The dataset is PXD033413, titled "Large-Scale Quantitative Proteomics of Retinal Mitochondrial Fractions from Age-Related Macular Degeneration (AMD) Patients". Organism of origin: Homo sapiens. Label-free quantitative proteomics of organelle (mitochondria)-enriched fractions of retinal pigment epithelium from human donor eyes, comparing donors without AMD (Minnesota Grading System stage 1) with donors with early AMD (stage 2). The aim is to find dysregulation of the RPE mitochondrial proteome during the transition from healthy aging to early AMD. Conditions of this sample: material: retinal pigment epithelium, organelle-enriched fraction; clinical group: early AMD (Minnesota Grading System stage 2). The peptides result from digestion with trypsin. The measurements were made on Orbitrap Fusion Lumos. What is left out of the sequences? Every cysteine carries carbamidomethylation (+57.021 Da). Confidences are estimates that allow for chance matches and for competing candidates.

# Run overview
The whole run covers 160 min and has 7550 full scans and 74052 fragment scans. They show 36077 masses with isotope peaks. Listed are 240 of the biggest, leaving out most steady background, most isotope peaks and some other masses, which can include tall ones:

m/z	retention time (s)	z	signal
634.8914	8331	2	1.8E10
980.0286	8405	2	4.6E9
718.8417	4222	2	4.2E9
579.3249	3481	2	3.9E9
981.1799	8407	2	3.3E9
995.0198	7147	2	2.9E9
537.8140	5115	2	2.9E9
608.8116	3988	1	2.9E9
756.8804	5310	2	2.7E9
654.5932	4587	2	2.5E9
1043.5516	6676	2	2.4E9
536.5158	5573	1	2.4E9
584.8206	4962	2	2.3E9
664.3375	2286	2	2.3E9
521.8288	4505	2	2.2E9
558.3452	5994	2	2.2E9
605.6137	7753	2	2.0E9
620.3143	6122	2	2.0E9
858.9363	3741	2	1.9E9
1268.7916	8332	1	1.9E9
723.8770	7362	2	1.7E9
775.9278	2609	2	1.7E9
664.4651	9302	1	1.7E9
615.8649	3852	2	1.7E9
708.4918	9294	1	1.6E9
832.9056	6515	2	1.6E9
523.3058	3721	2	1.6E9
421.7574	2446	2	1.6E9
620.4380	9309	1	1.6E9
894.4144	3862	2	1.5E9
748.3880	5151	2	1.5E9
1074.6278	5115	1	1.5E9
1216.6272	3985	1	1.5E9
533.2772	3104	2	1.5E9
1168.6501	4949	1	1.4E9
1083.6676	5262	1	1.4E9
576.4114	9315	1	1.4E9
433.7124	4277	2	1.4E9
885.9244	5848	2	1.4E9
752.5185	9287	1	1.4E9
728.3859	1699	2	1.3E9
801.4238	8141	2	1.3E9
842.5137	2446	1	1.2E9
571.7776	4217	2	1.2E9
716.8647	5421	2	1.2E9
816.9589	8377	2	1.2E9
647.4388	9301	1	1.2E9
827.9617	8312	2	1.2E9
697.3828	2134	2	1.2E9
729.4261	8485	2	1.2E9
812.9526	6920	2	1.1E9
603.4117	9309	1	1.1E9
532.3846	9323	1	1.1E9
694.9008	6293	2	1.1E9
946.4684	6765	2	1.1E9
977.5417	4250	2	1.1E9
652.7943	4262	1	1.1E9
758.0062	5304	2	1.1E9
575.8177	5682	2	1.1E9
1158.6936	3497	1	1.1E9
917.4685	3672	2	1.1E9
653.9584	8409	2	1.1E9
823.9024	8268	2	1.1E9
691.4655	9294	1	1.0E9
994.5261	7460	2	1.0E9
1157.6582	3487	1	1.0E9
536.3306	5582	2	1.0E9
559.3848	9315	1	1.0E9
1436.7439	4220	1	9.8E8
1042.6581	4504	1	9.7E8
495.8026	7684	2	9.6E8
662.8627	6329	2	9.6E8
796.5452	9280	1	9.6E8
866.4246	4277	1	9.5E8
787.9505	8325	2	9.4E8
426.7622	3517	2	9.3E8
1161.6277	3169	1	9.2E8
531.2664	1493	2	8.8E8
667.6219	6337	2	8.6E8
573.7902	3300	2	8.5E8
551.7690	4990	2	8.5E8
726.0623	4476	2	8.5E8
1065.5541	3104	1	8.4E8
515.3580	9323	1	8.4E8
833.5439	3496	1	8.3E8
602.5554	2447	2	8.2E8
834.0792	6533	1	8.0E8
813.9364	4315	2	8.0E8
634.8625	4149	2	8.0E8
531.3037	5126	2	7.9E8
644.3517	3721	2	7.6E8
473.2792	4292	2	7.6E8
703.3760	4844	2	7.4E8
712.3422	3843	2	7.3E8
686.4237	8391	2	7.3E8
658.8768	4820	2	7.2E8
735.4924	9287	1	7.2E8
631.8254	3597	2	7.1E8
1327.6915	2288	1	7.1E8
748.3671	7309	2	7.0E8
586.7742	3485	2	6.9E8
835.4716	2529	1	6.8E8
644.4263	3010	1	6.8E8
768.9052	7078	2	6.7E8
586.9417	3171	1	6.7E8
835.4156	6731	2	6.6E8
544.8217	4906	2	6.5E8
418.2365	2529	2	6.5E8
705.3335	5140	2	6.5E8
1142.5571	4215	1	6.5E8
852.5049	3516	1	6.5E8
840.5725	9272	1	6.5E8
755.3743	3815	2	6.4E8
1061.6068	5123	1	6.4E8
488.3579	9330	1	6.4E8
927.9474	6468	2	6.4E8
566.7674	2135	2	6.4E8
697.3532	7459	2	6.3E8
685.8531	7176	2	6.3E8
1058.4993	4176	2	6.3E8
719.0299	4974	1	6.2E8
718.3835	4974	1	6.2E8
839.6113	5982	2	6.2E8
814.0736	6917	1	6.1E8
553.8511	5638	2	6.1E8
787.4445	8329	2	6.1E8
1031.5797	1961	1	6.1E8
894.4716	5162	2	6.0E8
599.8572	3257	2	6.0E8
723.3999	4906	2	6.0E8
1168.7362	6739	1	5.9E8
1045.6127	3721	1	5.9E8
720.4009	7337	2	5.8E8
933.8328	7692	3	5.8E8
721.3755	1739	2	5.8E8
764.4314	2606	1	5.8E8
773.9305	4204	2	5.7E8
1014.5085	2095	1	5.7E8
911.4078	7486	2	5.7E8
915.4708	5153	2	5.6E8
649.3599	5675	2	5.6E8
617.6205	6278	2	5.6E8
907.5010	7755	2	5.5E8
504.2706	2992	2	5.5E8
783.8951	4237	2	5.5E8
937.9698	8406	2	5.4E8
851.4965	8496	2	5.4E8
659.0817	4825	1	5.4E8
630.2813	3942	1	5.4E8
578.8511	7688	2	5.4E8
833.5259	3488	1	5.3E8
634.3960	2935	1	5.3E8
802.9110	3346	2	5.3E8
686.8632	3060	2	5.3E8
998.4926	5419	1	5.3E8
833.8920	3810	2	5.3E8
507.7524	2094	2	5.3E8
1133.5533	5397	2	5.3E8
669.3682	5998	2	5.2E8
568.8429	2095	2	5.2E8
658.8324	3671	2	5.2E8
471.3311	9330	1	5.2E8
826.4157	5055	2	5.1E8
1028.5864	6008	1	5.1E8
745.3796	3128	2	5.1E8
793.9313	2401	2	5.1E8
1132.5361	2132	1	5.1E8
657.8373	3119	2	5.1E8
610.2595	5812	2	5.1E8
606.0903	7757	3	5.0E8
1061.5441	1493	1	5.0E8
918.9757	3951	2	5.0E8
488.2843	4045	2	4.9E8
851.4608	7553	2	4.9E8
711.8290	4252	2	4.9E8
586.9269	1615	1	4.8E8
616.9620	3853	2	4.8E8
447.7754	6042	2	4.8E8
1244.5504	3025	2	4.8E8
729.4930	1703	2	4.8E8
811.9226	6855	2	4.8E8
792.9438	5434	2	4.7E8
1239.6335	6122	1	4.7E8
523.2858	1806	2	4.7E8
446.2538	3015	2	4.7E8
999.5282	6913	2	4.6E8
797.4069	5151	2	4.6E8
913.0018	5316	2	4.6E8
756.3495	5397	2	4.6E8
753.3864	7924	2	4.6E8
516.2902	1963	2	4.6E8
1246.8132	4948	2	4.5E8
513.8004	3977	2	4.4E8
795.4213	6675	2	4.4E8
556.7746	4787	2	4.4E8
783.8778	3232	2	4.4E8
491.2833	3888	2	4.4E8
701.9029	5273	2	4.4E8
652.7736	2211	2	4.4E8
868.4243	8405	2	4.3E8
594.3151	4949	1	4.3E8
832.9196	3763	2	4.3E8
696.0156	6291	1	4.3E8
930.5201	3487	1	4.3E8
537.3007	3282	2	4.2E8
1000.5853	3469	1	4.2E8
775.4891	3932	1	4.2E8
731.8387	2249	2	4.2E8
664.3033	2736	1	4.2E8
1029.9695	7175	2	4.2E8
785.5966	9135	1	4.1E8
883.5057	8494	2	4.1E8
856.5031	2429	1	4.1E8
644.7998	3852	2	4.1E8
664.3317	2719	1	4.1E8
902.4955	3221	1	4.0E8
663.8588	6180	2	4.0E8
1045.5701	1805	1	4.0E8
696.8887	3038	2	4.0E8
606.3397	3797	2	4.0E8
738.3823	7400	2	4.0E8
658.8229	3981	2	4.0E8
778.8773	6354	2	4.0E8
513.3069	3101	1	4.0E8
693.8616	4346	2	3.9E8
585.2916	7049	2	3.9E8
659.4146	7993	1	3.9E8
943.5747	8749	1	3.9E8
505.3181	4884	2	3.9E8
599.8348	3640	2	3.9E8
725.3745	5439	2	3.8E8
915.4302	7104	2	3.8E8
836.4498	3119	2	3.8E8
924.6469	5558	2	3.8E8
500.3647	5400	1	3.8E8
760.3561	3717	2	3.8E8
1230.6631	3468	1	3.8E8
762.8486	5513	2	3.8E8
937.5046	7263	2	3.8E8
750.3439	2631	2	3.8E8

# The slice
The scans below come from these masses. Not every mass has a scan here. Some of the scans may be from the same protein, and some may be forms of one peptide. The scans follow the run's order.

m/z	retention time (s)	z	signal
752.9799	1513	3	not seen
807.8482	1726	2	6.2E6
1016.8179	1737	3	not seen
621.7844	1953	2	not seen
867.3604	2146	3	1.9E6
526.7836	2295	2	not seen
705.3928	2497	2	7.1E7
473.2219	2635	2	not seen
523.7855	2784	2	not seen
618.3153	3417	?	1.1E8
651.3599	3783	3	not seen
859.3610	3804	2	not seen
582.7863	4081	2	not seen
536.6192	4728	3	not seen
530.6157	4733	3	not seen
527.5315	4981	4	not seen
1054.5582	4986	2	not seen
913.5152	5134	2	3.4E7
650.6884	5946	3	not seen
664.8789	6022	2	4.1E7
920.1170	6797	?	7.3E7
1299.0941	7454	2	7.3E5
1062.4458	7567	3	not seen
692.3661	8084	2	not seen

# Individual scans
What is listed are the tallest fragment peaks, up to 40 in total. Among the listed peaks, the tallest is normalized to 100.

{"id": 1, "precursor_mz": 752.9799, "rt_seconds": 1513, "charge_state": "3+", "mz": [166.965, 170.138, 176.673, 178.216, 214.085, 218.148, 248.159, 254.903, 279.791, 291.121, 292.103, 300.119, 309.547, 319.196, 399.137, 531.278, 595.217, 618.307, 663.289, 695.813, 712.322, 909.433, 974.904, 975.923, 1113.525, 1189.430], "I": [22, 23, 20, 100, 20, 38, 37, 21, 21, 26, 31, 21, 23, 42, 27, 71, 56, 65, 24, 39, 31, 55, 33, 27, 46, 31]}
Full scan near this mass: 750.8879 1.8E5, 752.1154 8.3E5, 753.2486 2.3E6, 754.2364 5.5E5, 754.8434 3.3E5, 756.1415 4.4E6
Sequences that fit:
* GNHCEECKEGFYQSPDATK, high
Assigned peaks: y2 (248.16), b3-H2O (291.12), b3-NH3 (292.10), int(SPD) (300.12), y3 (319.20), y5 (531.28), y6 (618.31), y8 (909.43), y16++ (974.90), y10 (1113.53)

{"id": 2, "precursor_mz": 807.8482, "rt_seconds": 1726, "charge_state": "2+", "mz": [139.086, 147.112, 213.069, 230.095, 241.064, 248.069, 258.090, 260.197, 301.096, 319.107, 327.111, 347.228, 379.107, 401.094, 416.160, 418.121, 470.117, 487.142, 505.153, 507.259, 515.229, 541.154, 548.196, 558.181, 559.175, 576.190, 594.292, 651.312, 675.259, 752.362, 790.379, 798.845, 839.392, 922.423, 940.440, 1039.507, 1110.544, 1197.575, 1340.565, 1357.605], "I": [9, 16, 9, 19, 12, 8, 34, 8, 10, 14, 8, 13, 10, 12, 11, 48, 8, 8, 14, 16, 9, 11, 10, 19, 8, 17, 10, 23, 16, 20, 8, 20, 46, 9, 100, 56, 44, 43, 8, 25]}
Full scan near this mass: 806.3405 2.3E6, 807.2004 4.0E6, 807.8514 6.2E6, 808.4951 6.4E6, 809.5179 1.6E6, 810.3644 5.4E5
Sequences that fit:
* CPCSAVTSTGSCSIK, very high
Assigned peaks: y1 (147.11), a2 (230.10), int(CS) (248.07), b2 (258.09), y2 (260.20), int(CSA-H2O) (301.10), int(CSA) (319.11), y3 (347.23), int(PCSA) (416.16), b3 (418.12), b4-H2O (487.14), b4 (505.15), y4 (507.26), int(PCSAV) (515.23), a5 (548.20), b5-H2O (558.18), b5 (576.19), y5 (594.29), y6 (651.31), b6 (675.26), y7 (752.36), precursor-H2O++ (798.85), y8 (839.39), y9-H2O (922.42), y9 (940.44), y10 (1039.51), y11 (1110.54), y12 (1197.58), y13 (1357.61)

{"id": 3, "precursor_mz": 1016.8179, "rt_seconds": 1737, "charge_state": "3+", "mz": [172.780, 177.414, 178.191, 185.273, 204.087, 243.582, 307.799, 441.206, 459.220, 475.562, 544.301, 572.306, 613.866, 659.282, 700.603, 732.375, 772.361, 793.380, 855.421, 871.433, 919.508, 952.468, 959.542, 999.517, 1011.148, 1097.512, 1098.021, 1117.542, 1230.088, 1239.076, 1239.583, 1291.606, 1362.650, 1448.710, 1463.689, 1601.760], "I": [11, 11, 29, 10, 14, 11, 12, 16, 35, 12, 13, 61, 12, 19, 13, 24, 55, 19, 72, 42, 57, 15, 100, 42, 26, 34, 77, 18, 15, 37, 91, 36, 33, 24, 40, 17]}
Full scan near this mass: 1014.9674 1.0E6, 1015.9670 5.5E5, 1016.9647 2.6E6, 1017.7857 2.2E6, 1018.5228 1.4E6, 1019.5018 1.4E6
Sequences that fit:
* KGASDLPGEPPAEGAAHTASSAQADCTARPK, high
Assigned peaks: b5-H2O (441.21), b5 (459.22), b6 (572.31), y6 (732.38), b17++ (793.38), b9 (855.42), b10 (952.47), precursor-NH3+++ (1011.15), y22++ (1097.51), y22++ 13C (1098.02), y10 (1117.54), y25-H2O++ (1230.09), b26++ (1239.08), b26++ 13C (1239.58), y12 (1291.61), y13 (1362.65), b16 (1448.71), y14 (1463.69)

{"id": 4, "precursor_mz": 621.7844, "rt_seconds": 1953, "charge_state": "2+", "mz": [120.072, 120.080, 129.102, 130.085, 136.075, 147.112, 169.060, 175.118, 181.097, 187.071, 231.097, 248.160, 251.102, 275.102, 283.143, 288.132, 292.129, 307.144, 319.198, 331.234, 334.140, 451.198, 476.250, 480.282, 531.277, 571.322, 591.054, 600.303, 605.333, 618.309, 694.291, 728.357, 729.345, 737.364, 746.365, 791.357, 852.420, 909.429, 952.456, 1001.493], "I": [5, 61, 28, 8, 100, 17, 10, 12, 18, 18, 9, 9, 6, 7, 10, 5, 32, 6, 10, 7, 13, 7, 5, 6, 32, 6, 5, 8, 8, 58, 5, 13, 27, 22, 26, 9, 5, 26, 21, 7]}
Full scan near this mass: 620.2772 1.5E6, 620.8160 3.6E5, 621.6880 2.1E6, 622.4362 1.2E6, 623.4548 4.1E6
Against scan 1, the neutral mass is about 1014.36 Da lighter. Shared peaks include that scan's y2, y3, y5, y6 and y8.
Sequences that fit:
* EGFYQSPDATK, very high
Assigned peaks: immonium F (120.08), y1-H2O (129.10), y1-NH3 (130.09), immonium Y (136.08), y1 (147.11), b2-H2O (169.06), b2 (187.07), y2 (248.16), int(YQ) (292.13), y3 (319.20), b3 (334.14), y5 (531.28), y6-H2O (600.30), y6 (618.31), y7-H2O (728.36), y7-NH3 (729.35), y7 (746.37), y8 (909.43)

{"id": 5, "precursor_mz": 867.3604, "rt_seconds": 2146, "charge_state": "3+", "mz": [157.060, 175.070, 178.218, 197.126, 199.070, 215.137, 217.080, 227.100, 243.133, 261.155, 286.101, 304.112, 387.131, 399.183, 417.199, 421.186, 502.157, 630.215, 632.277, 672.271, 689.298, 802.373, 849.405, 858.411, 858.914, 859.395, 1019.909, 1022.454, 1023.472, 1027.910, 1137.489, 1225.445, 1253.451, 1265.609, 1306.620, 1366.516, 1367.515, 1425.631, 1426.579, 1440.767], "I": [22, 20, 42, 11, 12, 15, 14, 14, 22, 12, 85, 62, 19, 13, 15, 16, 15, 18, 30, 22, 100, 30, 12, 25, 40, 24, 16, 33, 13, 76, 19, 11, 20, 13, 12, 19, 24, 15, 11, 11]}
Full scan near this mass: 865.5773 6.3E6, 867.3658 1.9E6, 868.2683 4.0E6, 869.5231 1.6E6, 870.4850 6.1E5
Sequences that fit:
* SSELEPECDQCKDGYIGPNCNK, very high
Assigned peaks: b2-H2O (157.06), b2 (175.07), int(SE-H2O) (199.07), int(EL-CO) (215.14), int(SE) (217.08), int(EP) (227.10), int(EL) (243.13), y2 (261.16), b3-H2O (286.10), b3 (304.11), int(PEC) (387.13), b4-H2O (399.18), b4 (417.20), y3 (421.19), int(PECD) (502.16), int(PECDQ) (630.22), y5 (632.28), y6-NH3 (672.27), y6 (689.30), y7 (802.37), y9 (1022.45), y17++ (1027.91), y10 (1137.49), y11 (1265.61), y12 (1425.63)

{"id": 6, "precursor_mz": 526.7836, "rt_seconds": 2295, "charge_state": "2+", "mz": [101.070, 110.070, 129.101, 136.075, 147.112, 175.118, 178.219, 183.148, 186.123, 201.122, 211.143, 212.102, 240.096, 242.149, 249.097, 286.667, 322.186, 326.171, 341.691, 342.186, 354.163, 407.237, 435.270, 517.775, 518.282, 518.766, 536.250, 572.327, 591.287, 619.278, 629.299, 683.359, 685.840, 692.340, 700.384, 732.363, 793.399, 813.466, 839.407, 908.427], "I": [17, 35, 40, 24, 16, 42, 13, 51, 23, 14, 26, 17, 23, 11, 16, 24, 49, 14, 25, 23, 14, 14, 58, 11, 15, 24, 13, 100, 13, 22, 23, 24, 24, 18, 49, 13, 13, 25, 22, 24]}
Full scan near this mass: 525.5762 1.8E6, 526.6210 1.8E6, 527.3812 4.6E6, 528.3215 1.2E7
Sequences that fit:
* QE[-18.0106]IQHLFR, high
Assigned peaks: a1 (101.07), immonium H (110.07), y1 (175.12), a2 (212.10), b2 (240.10), int(IQ) (242.15), y4++ (286.67), y2 (322.19), y5-NH3++ (342.19), y6++ (407.24), y3 (435.27), precursor-H2O++ (517.78), y4 (572.33), y5-NH3 (683.36), y5 (700.38), y6 (813.47)

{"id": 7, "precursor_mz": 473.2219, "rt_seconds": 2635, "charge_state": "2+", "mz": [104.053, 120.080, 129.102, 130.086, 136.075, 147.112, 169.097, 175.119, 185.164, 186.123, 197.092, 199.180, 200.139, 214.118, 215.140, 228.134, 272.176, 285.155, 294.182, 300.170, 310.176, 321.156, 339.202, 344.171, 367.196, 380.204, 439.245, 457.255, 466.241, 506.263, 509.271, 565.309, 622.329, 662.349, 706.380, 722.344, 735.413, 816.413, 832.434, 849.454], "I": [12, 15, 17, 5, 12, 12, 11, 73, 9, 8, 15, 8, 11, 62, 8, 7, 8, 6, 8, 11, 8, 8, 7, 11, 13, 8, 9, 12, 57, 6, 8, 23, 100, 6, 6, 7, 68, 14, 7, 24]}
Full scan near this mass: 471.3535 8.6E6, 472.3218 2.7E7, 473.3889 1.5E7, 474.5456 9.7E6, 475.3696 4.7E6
Sequences that fit: no reliable match

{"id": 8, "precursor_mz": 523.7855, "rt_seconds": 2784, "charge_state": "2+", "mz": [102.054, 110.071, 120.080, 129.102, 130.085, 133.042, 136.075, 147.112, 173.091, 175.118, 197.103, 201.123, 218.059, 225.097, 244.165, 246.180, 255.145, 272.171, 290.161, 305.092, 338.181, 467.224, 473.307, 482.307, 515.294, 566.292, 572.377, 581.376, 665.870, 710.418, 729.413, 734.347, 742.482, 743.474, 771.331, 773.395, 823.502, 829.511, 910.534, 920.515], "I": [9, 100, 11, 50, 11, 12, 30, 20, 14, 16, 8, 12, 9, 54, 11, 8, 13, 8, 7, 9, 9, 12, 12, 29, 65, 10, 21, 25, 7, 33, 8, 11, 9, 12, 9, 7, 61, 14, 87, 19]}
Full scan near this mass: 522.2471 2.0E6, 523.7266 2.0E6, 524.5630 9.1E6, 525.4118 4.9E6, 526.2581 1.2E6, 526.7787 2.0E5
Sequences that fit:
* CGSGIVGAVVK, high
Assigned peaks: y1-H2O (129.10), y1-NH3 (130.09), a1 (133.04), y1 (147.11), b2 (218.06), y2 (246.18), b3 (305.09), y5 (473.31), y6 (572.38), y8 (742.48), y9 (829.51)

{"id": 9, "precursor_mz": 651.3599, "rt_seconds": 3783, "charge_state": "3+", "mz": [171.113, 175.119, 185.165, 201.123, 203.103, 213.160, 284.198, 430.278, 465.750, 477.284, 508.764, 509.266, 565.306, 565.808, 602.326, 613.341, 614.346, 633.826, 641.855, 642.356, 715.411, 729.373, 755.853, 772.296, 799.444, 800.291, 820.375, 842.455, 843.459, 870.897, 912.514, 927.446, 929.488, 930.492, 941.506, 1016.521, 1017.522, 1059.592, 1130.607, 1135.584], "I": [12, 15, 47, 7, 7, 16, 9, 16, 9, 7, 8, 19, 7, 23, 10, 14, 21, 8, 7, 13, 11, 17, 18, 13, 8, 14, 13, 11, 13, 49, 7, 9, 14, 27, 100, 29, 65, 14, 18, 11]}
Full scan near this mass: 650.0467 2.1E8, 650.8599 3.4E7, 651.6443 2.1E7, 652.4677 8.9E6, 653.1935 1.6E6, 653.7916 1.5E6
Sequences that fit: no peptide assigned

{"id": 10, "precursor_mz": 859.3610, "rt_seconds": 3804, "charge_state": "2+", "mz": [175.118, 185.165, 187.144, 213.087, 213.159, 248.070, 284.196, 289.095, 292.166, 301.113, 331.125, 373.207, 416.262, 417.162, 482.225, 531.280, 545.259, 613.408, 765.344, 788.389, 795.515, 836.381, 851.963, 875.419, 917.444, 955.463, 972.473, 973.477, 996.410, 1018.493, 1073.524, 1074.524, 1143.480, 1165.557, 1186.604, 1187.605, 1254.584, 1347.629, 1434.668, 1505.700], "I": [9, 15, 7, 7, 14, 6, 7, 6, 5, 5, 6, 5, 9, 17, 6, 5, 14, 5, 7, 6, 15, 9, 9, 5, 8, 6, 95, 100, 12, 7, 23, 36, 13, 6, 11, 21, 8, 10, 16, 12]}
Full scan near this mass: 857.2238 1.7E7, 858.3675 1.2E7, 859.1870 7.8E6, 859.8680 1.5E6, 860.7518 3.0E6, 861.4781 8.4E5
Sequences that fit:
* ITDNMFCAGYKPDEG, high
Assigned peaks: a2 (187.14), y4 (417.16), y5 (545.26), y7 (765.34), y8 (836.38), y9 (996.41), y10 (1143.48)

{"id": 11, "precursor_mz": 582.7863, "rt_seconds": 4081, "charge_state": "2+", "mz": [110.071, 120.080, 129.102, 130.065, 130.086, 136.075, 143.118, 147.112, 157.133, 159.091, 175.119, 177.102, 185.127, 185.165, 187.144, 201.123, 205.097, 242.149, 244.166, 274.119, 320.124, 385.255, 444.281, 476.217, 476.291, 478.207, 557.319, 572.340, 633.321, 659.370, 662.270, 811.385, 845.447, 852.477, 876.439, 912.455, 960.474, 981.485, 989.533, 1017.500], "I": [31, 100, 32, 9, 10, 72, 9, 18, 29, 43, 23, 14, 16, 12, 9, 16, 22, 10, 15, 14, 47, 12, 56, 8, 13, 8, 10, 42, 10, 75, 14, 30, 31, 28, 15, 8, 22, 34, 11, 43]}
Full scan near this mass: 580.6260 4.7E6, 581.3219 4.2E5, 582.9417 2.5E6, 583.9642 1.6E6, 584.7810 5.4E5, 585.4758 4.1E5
Sequences that fit:
* FGDWSGAPSLK, very high
Assigned peaks: immonium F (120.08), y1-H2O (129.10), y1-NH3 (130.09), y1 (147.11), immonium W (159.09), a2 (177.10), int(SL) (201.12), b2 (205.10), int(WS) (274.12), b3 (320.12), y4 (444.28), y6 (572.34), y7 (659.37), y8 (845.45), y9 (960.47), y10 (1017.50)

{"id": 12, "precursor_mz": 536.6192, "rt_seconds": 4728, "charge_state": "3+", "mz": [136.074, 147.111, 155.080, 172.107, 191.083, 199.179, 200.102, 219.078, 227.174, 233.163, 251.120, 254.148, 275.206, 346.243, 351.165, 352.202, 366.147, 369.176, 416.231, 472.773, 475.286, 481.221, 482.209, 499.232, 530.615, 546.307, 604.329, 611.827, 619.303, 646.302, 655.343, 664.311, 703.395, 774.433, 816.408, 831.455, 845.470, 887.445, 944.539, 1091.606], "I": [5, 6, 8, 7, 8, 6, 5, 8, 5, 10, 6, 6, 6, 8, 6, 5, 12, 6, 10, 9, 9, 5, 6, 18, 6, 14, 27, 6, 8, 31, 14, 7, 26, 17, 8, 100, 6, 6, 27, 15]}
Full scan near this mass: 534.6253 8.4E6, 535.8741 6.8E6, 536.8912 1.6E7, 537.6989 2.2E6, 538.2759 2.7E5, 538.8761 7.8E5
Sequences that fit:
* QAVSMFLGAVEEAKK, very high
Assigned peaks: y1 (147.11), a2 (172.11), int(SM-CO) (191.08), b2 (200.10), int(SM) (219.08), y2 (275.21), y3 (346.24), y6++ (352.20), int(SMF) (366.15), b4-NH3 (369.18), y8++ (416.23), y9++ (472.77), y4 (475.29), b5-H2O (499.23), precursor-H2O+++ (530.62), y10++ (546.31), y5 (604.33), y11++ (611.83), b6-H2O (646.30), y12++ (655.34), b6 (664.31), y6 (703.40), y7 (774.43), b8-H2O (816.41), y8 (831.46), b9-H2O (887.45), y9 (944.54), y10 (1091.61)

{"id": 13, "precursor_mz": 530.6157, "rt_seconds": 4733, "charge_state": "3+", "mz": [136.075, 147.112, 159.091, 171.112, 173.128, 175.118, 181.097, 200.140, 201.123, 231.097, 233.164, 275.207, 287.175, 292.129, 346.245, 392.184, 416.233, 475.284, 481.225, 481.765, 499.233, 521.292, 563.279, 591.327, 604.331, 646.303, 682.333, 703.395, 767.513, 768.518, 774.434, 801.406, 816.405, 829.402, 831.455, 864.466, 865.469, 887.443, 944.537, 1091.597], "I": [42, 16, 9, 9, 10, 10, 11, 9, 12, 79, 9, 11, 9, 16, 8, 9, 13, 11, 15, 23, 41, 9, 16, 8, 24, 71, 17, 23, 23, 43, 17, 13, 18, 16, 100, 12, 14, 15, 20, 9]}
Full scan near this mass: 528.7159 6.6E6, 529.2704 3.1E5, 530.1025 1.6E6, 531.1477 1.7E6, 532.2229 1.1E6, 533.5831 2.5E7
Against scan 12, this peptide measures about 18.01 Da lighter. Shared peaks include scan 12's y4, y5, y6, y7, y8, y8++, y9 and y10. Moved by the same mass: scan 12's b6 to 646.30.
Sequences that fit:
* QAVS[-18.0106]MFLGAVEEAKK, moderate
Assigned peaks: y1 (147.11), int(AV) (171.11), int(AK) (200.14), y2 (275.21), y3 (346.25), y8++ (416.23), y4 (475.28), b5-H2O (481.23), b5 (499.23), y5 (604.33), b6 (646.30), y6 (703.40), y7 (774.43), b8 (816.41), y8 (831.46), b9 (887.44), y9 (944.54), y10 (1091.60)

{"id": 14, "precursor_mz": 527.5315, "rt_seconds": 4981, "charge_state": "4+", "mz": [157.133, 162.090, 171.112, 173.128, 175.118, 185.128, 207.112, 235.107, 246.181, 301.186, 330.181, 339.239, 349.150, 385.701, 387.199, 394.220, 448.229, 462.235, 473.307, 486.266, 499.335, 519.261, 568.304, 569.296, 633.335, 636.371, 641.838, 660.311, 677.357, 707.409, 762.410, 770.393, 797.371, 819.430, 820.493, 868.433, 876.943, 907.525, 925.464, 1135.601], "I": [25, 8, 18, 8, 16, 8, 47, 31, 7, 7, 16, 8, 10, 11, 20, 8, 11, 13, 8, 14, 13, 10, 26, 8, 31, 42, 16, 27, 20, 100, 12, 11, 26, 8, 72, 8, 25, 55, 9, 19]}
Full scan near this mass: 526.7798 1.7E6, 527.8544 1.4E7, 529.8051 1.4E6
Sequences that fit:
* VAAIDNGLAFPLKHPDSWR, very high
Assigned peaks: b2 (171.11), y1 (175.12), int(PLK) (339.24), y3 (448.23), y9++ (568.30), y10++ (641.84), y5 (660.31), y11++ (677.36), y13++ (762.41), y6 (797.37), y14++ (819.43), y15-NH3++ (868.43), y15++ (876.94), y7 (925.46), y9 (1135.60)

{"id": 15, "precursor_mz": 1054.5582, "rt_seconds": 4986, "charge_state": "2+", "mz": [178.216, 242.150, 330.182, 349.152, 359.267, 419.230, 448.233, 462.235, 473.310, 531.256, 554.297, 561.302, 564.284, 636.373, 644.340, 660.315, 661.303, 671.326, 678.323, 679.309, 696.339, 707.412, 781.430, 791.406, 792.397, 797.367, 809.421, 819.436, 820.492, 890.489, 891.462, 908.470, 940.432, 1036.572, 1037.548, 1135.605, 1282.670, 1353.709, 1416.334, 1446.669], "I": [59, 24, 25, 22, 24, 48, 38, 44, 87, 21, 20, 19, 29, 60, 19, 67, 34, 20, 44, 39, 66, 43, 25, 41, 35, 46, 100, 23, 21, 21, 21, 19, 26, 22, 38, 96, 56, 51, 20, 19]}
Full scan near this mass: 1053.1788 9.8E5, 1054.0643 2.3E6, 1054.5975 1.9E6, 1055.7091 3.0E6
Sequences that fit:
* VAAIDNGLAFPLKHPDSWR isolated at M+1, high
Assigned peaks: b3 (242.15), y3 (448.23), y5 (660.32), y6 (797.37), y14++ (819.44), y9 (1135.61), y10 (1282.67), y11 (1353.71)

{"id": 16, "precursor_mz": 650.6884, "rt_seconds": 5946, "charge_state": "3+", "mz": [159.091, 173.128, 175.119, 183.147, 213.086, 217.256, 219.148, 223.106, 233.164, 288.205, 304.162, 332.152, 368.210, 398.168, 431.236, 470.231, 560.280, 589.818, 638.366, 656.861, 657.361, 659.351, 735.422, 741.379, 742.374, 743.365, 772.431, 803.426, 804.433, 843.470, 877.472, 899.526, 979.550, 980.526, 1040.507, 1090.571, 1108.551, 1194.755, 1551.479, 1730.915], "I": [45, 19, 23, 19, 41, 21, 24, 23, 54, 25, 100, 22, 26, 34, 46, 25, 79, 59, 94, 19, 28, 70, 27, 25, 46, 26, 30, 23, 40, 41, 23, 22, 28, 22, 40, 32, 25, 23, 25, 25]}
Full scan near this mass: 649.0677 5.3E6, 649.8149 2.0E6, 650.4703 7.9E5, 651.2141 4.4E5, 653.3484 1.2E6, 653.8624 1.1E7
Sequences that fit:
* LARPAEPPFQALVEAAGGR, very high
Assigned peaks: y1 (175.12), b7++ (368.21), y5 (431.24), y6 (560.28), b11++ (589.82), b6 (638.37), y13++ (656.86), y13++ 13C (657.36), y7 (659.35), b7 (735.42), y8 (772.43), y9 (843.47), b9 (979.55), b10-NH3 (1090.57)

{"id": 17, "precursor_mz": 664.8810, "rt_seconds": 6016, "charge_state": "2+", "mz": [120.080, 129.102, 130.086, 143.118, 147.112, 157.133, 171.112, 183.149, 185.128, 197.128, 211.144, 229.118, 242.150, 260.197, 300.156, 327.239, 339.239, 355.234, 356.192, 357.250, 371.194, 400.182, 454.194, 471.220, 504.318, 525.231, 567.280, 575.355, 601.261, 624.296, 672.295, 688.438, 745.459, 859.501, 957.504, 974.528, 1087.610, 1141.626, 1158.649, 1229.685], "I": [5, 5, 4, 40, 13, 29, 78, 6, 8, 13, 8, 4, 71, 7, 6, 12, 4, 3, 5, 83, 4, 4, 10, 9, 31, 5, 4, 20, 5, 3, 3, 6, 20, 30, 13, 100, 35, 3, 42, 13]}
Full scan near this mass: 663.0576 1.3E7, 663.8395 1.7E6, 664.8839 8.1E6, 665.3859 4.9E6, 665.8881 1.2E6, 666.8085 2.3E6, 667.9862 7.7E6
Compared with scan 14, the neutral mass is about 778.35 Da lighter. Recurring here: that scan's b2. Moved by the same mass: that scan's y7 to 147.11 (y1 here), y9 to 357.25 (y3 here).
Sequences that fit:
* VAAIDNGLAFPLK, very high
Assigned peaks: immonium F (120.08), y1-H2O (129.10), y1-NH3 (130.09), a2 (143.12), y1 (147.11), int(AI-CO) (157.13), b2 (171.11), int(PL-CO) (183.15), int(AI) (185.13), int(PL) (211.14), int(ID) (229.12), b3 (242.15), y2 (260.20), int(AID) (300.16), a4 (327.24), y3-H2O (339.24), b4 (355.23), int(NGLA) (356.19), y3 (357.25), int(AAID) (371.19), int(IDNG) (400.18), y4 (504.32), b6-NH3 (567.28), y5 (575.36), b7-NH3 (624.30), y6 (688.44), y7 (745.46), y8 (859.50), y9-NH3 (957.50), y9 (974.53), y10 (1087.61), y11-NH3 (1141.63), y11 (1158.65), y12 (1229.69)

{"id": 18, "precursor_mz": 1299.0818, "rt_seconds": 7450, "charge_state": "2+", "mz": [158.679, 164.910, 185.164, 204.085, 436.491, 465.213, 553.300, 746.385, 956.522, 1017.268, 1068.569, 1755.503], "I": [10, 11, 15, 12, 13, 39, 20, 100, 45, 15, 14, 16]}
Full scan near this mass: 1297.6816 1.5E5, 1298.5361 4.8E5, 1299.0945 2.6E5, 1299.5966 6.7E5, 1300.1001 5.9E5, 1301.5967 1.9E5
Sequences that fit:
* VLATDFDDEFDDEEPLPAIGTCK, low
Assigned peaks: a2 (185.16), y4 (465.21), y7 (746.39), y9 (956.52)

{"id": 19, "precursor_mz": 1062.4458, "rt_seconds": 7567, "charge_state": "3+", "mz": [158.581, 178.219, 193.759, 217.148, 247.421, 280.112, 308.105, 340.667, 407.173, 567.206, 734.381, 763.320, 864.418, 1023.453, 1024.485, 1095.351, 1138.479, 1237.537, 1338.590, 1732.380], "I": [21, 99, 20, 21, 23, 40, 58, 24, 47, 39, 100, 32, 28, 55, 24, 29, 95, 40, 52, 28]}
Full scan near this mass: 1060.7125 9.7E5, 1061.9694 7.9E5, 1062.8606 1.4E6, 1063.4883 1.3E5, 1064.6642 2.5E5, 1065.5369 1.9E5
Sequences that fit:
* CFVCPVEYNNDTNSFTVDCEPSDLFR, high
Assigned peaks: a2 (280.11), b2 (308.11), b3 (407.17), b4 (567.21), y6 (734.38), b6 (763.32), y8 (1023.45), y9 (1138.48), y10 (1237.54), y11 (1338.59)

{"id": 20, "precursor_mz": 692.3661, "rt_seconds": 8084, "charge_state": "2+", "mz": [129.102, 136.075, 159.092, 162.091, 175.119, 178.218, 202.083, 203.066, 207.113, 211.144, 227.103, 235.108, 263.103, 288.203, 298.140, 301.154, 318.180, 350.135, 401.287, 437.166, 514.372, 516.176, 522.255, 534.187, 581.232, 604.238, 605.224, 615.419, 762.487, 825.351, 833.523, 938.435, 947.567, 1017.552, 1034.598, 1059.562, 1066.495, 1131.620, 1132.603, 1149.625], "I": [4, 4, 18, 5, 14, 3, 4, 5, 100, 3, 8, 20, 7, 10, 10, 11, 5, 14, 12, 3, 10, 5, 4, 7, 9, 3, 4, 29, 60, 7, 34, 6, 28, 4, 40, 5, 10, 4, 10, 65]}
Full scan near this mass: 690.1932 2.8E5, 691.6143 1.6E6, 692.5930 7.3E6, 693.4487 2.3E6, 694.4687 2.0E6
Sequences that fit:
* SFDSNAFTLLLR, very high
Assigned peaks: y1 (175.12), int(SN) (202.08), int(DS) (203.07), a2 (207.11), b2 (235.11), int(FD) (263.10), y2 (288.20), b3 (350.14), y3 (401.29), b4 (437.17), y4 (514.37), b5-NH3 (534.19), b6-H2O (604.24), b6-NH3 (605.22), y5 (615.42), y6 (762.49), y7 (833.52), y8 (947.57), y9 (1034.60), y10-H2O (1131.62), y10-NH3 (1132.60), y10 (1149.63)

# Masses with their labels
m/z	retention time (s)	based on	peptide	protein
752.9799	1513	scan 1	GNHCEECKEGFYQSPDATK	MEGF9
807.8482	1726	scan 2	CPCSAVTSTGSCSIK	MEGF9
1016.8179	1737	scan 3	KGASDLPGEPPAEGAAHTASSAQADCTARPK	CRYBG1
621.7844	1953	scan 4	EGFYQSPDATK	MEGF9
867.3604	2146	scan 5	SSELEPECDQCKDGYIGPNCNK	MEGF9
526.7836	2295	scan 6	QE[-18.0106]IQHLFR	RPN2
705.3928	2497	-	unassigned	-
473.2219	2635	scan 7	unassigned	-
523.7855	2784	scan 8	CGSGIVGAVVK	PDLIM3 (or a close relative)
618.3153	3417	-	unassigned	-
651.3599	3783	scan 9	unassigned	-
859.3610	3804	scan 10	ITDNMFCAGYKPDEG	F2
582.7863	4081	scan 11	FGDWSGAPSLK	SZT2
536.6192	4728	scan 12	QAVSMFLGAVEEAKK	ALDH7A1
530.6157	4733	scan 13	QAVS[-18.0106]MFLGAVEEAKK (uncertain)	ALDH7A1, if the peptide is right
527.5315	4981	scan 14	VAAIDNGLAFPLKHPDSWR	PI4K2A
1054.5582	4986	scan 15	VAAIDNGLAFPLKHPDSWR isolated at M+1	PI4K2A
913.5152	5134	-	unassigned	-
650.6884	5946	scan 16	LARPAEPPFQALVEAAGGR	C2orf72
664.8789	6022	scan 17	VAAIDNGLAFPLK	PI4K2A
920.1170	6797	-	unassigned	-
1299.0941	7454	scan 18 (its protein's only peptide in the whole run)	VLATDFDDEFDDEEPLPAIGTCK (uncertain)	FNBP1, if the peptide is right (rests on one peptide)
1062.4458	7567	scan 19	CFVCPVEYNNDTNSFTVDCEPSDLFR	CDS2
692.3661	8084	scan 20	SFDSNAFTLLLR	COMMD3

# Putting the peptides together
- Scans 1, 2, 4 and 5: 4 peptides of Multiple epidermal growth factor-like domains protein 9 (MEGF9, Q9H1U4). These scans cover residues 326-344 and 349-385 of its 602 residues.
- Scans 14, 15 and 17: 2 peptides of Phosphatidylinositol 4-kinase type 2-alpha (PI4K2A, Q9BTU6). These scans cover residues 342-360 of its 479 residues.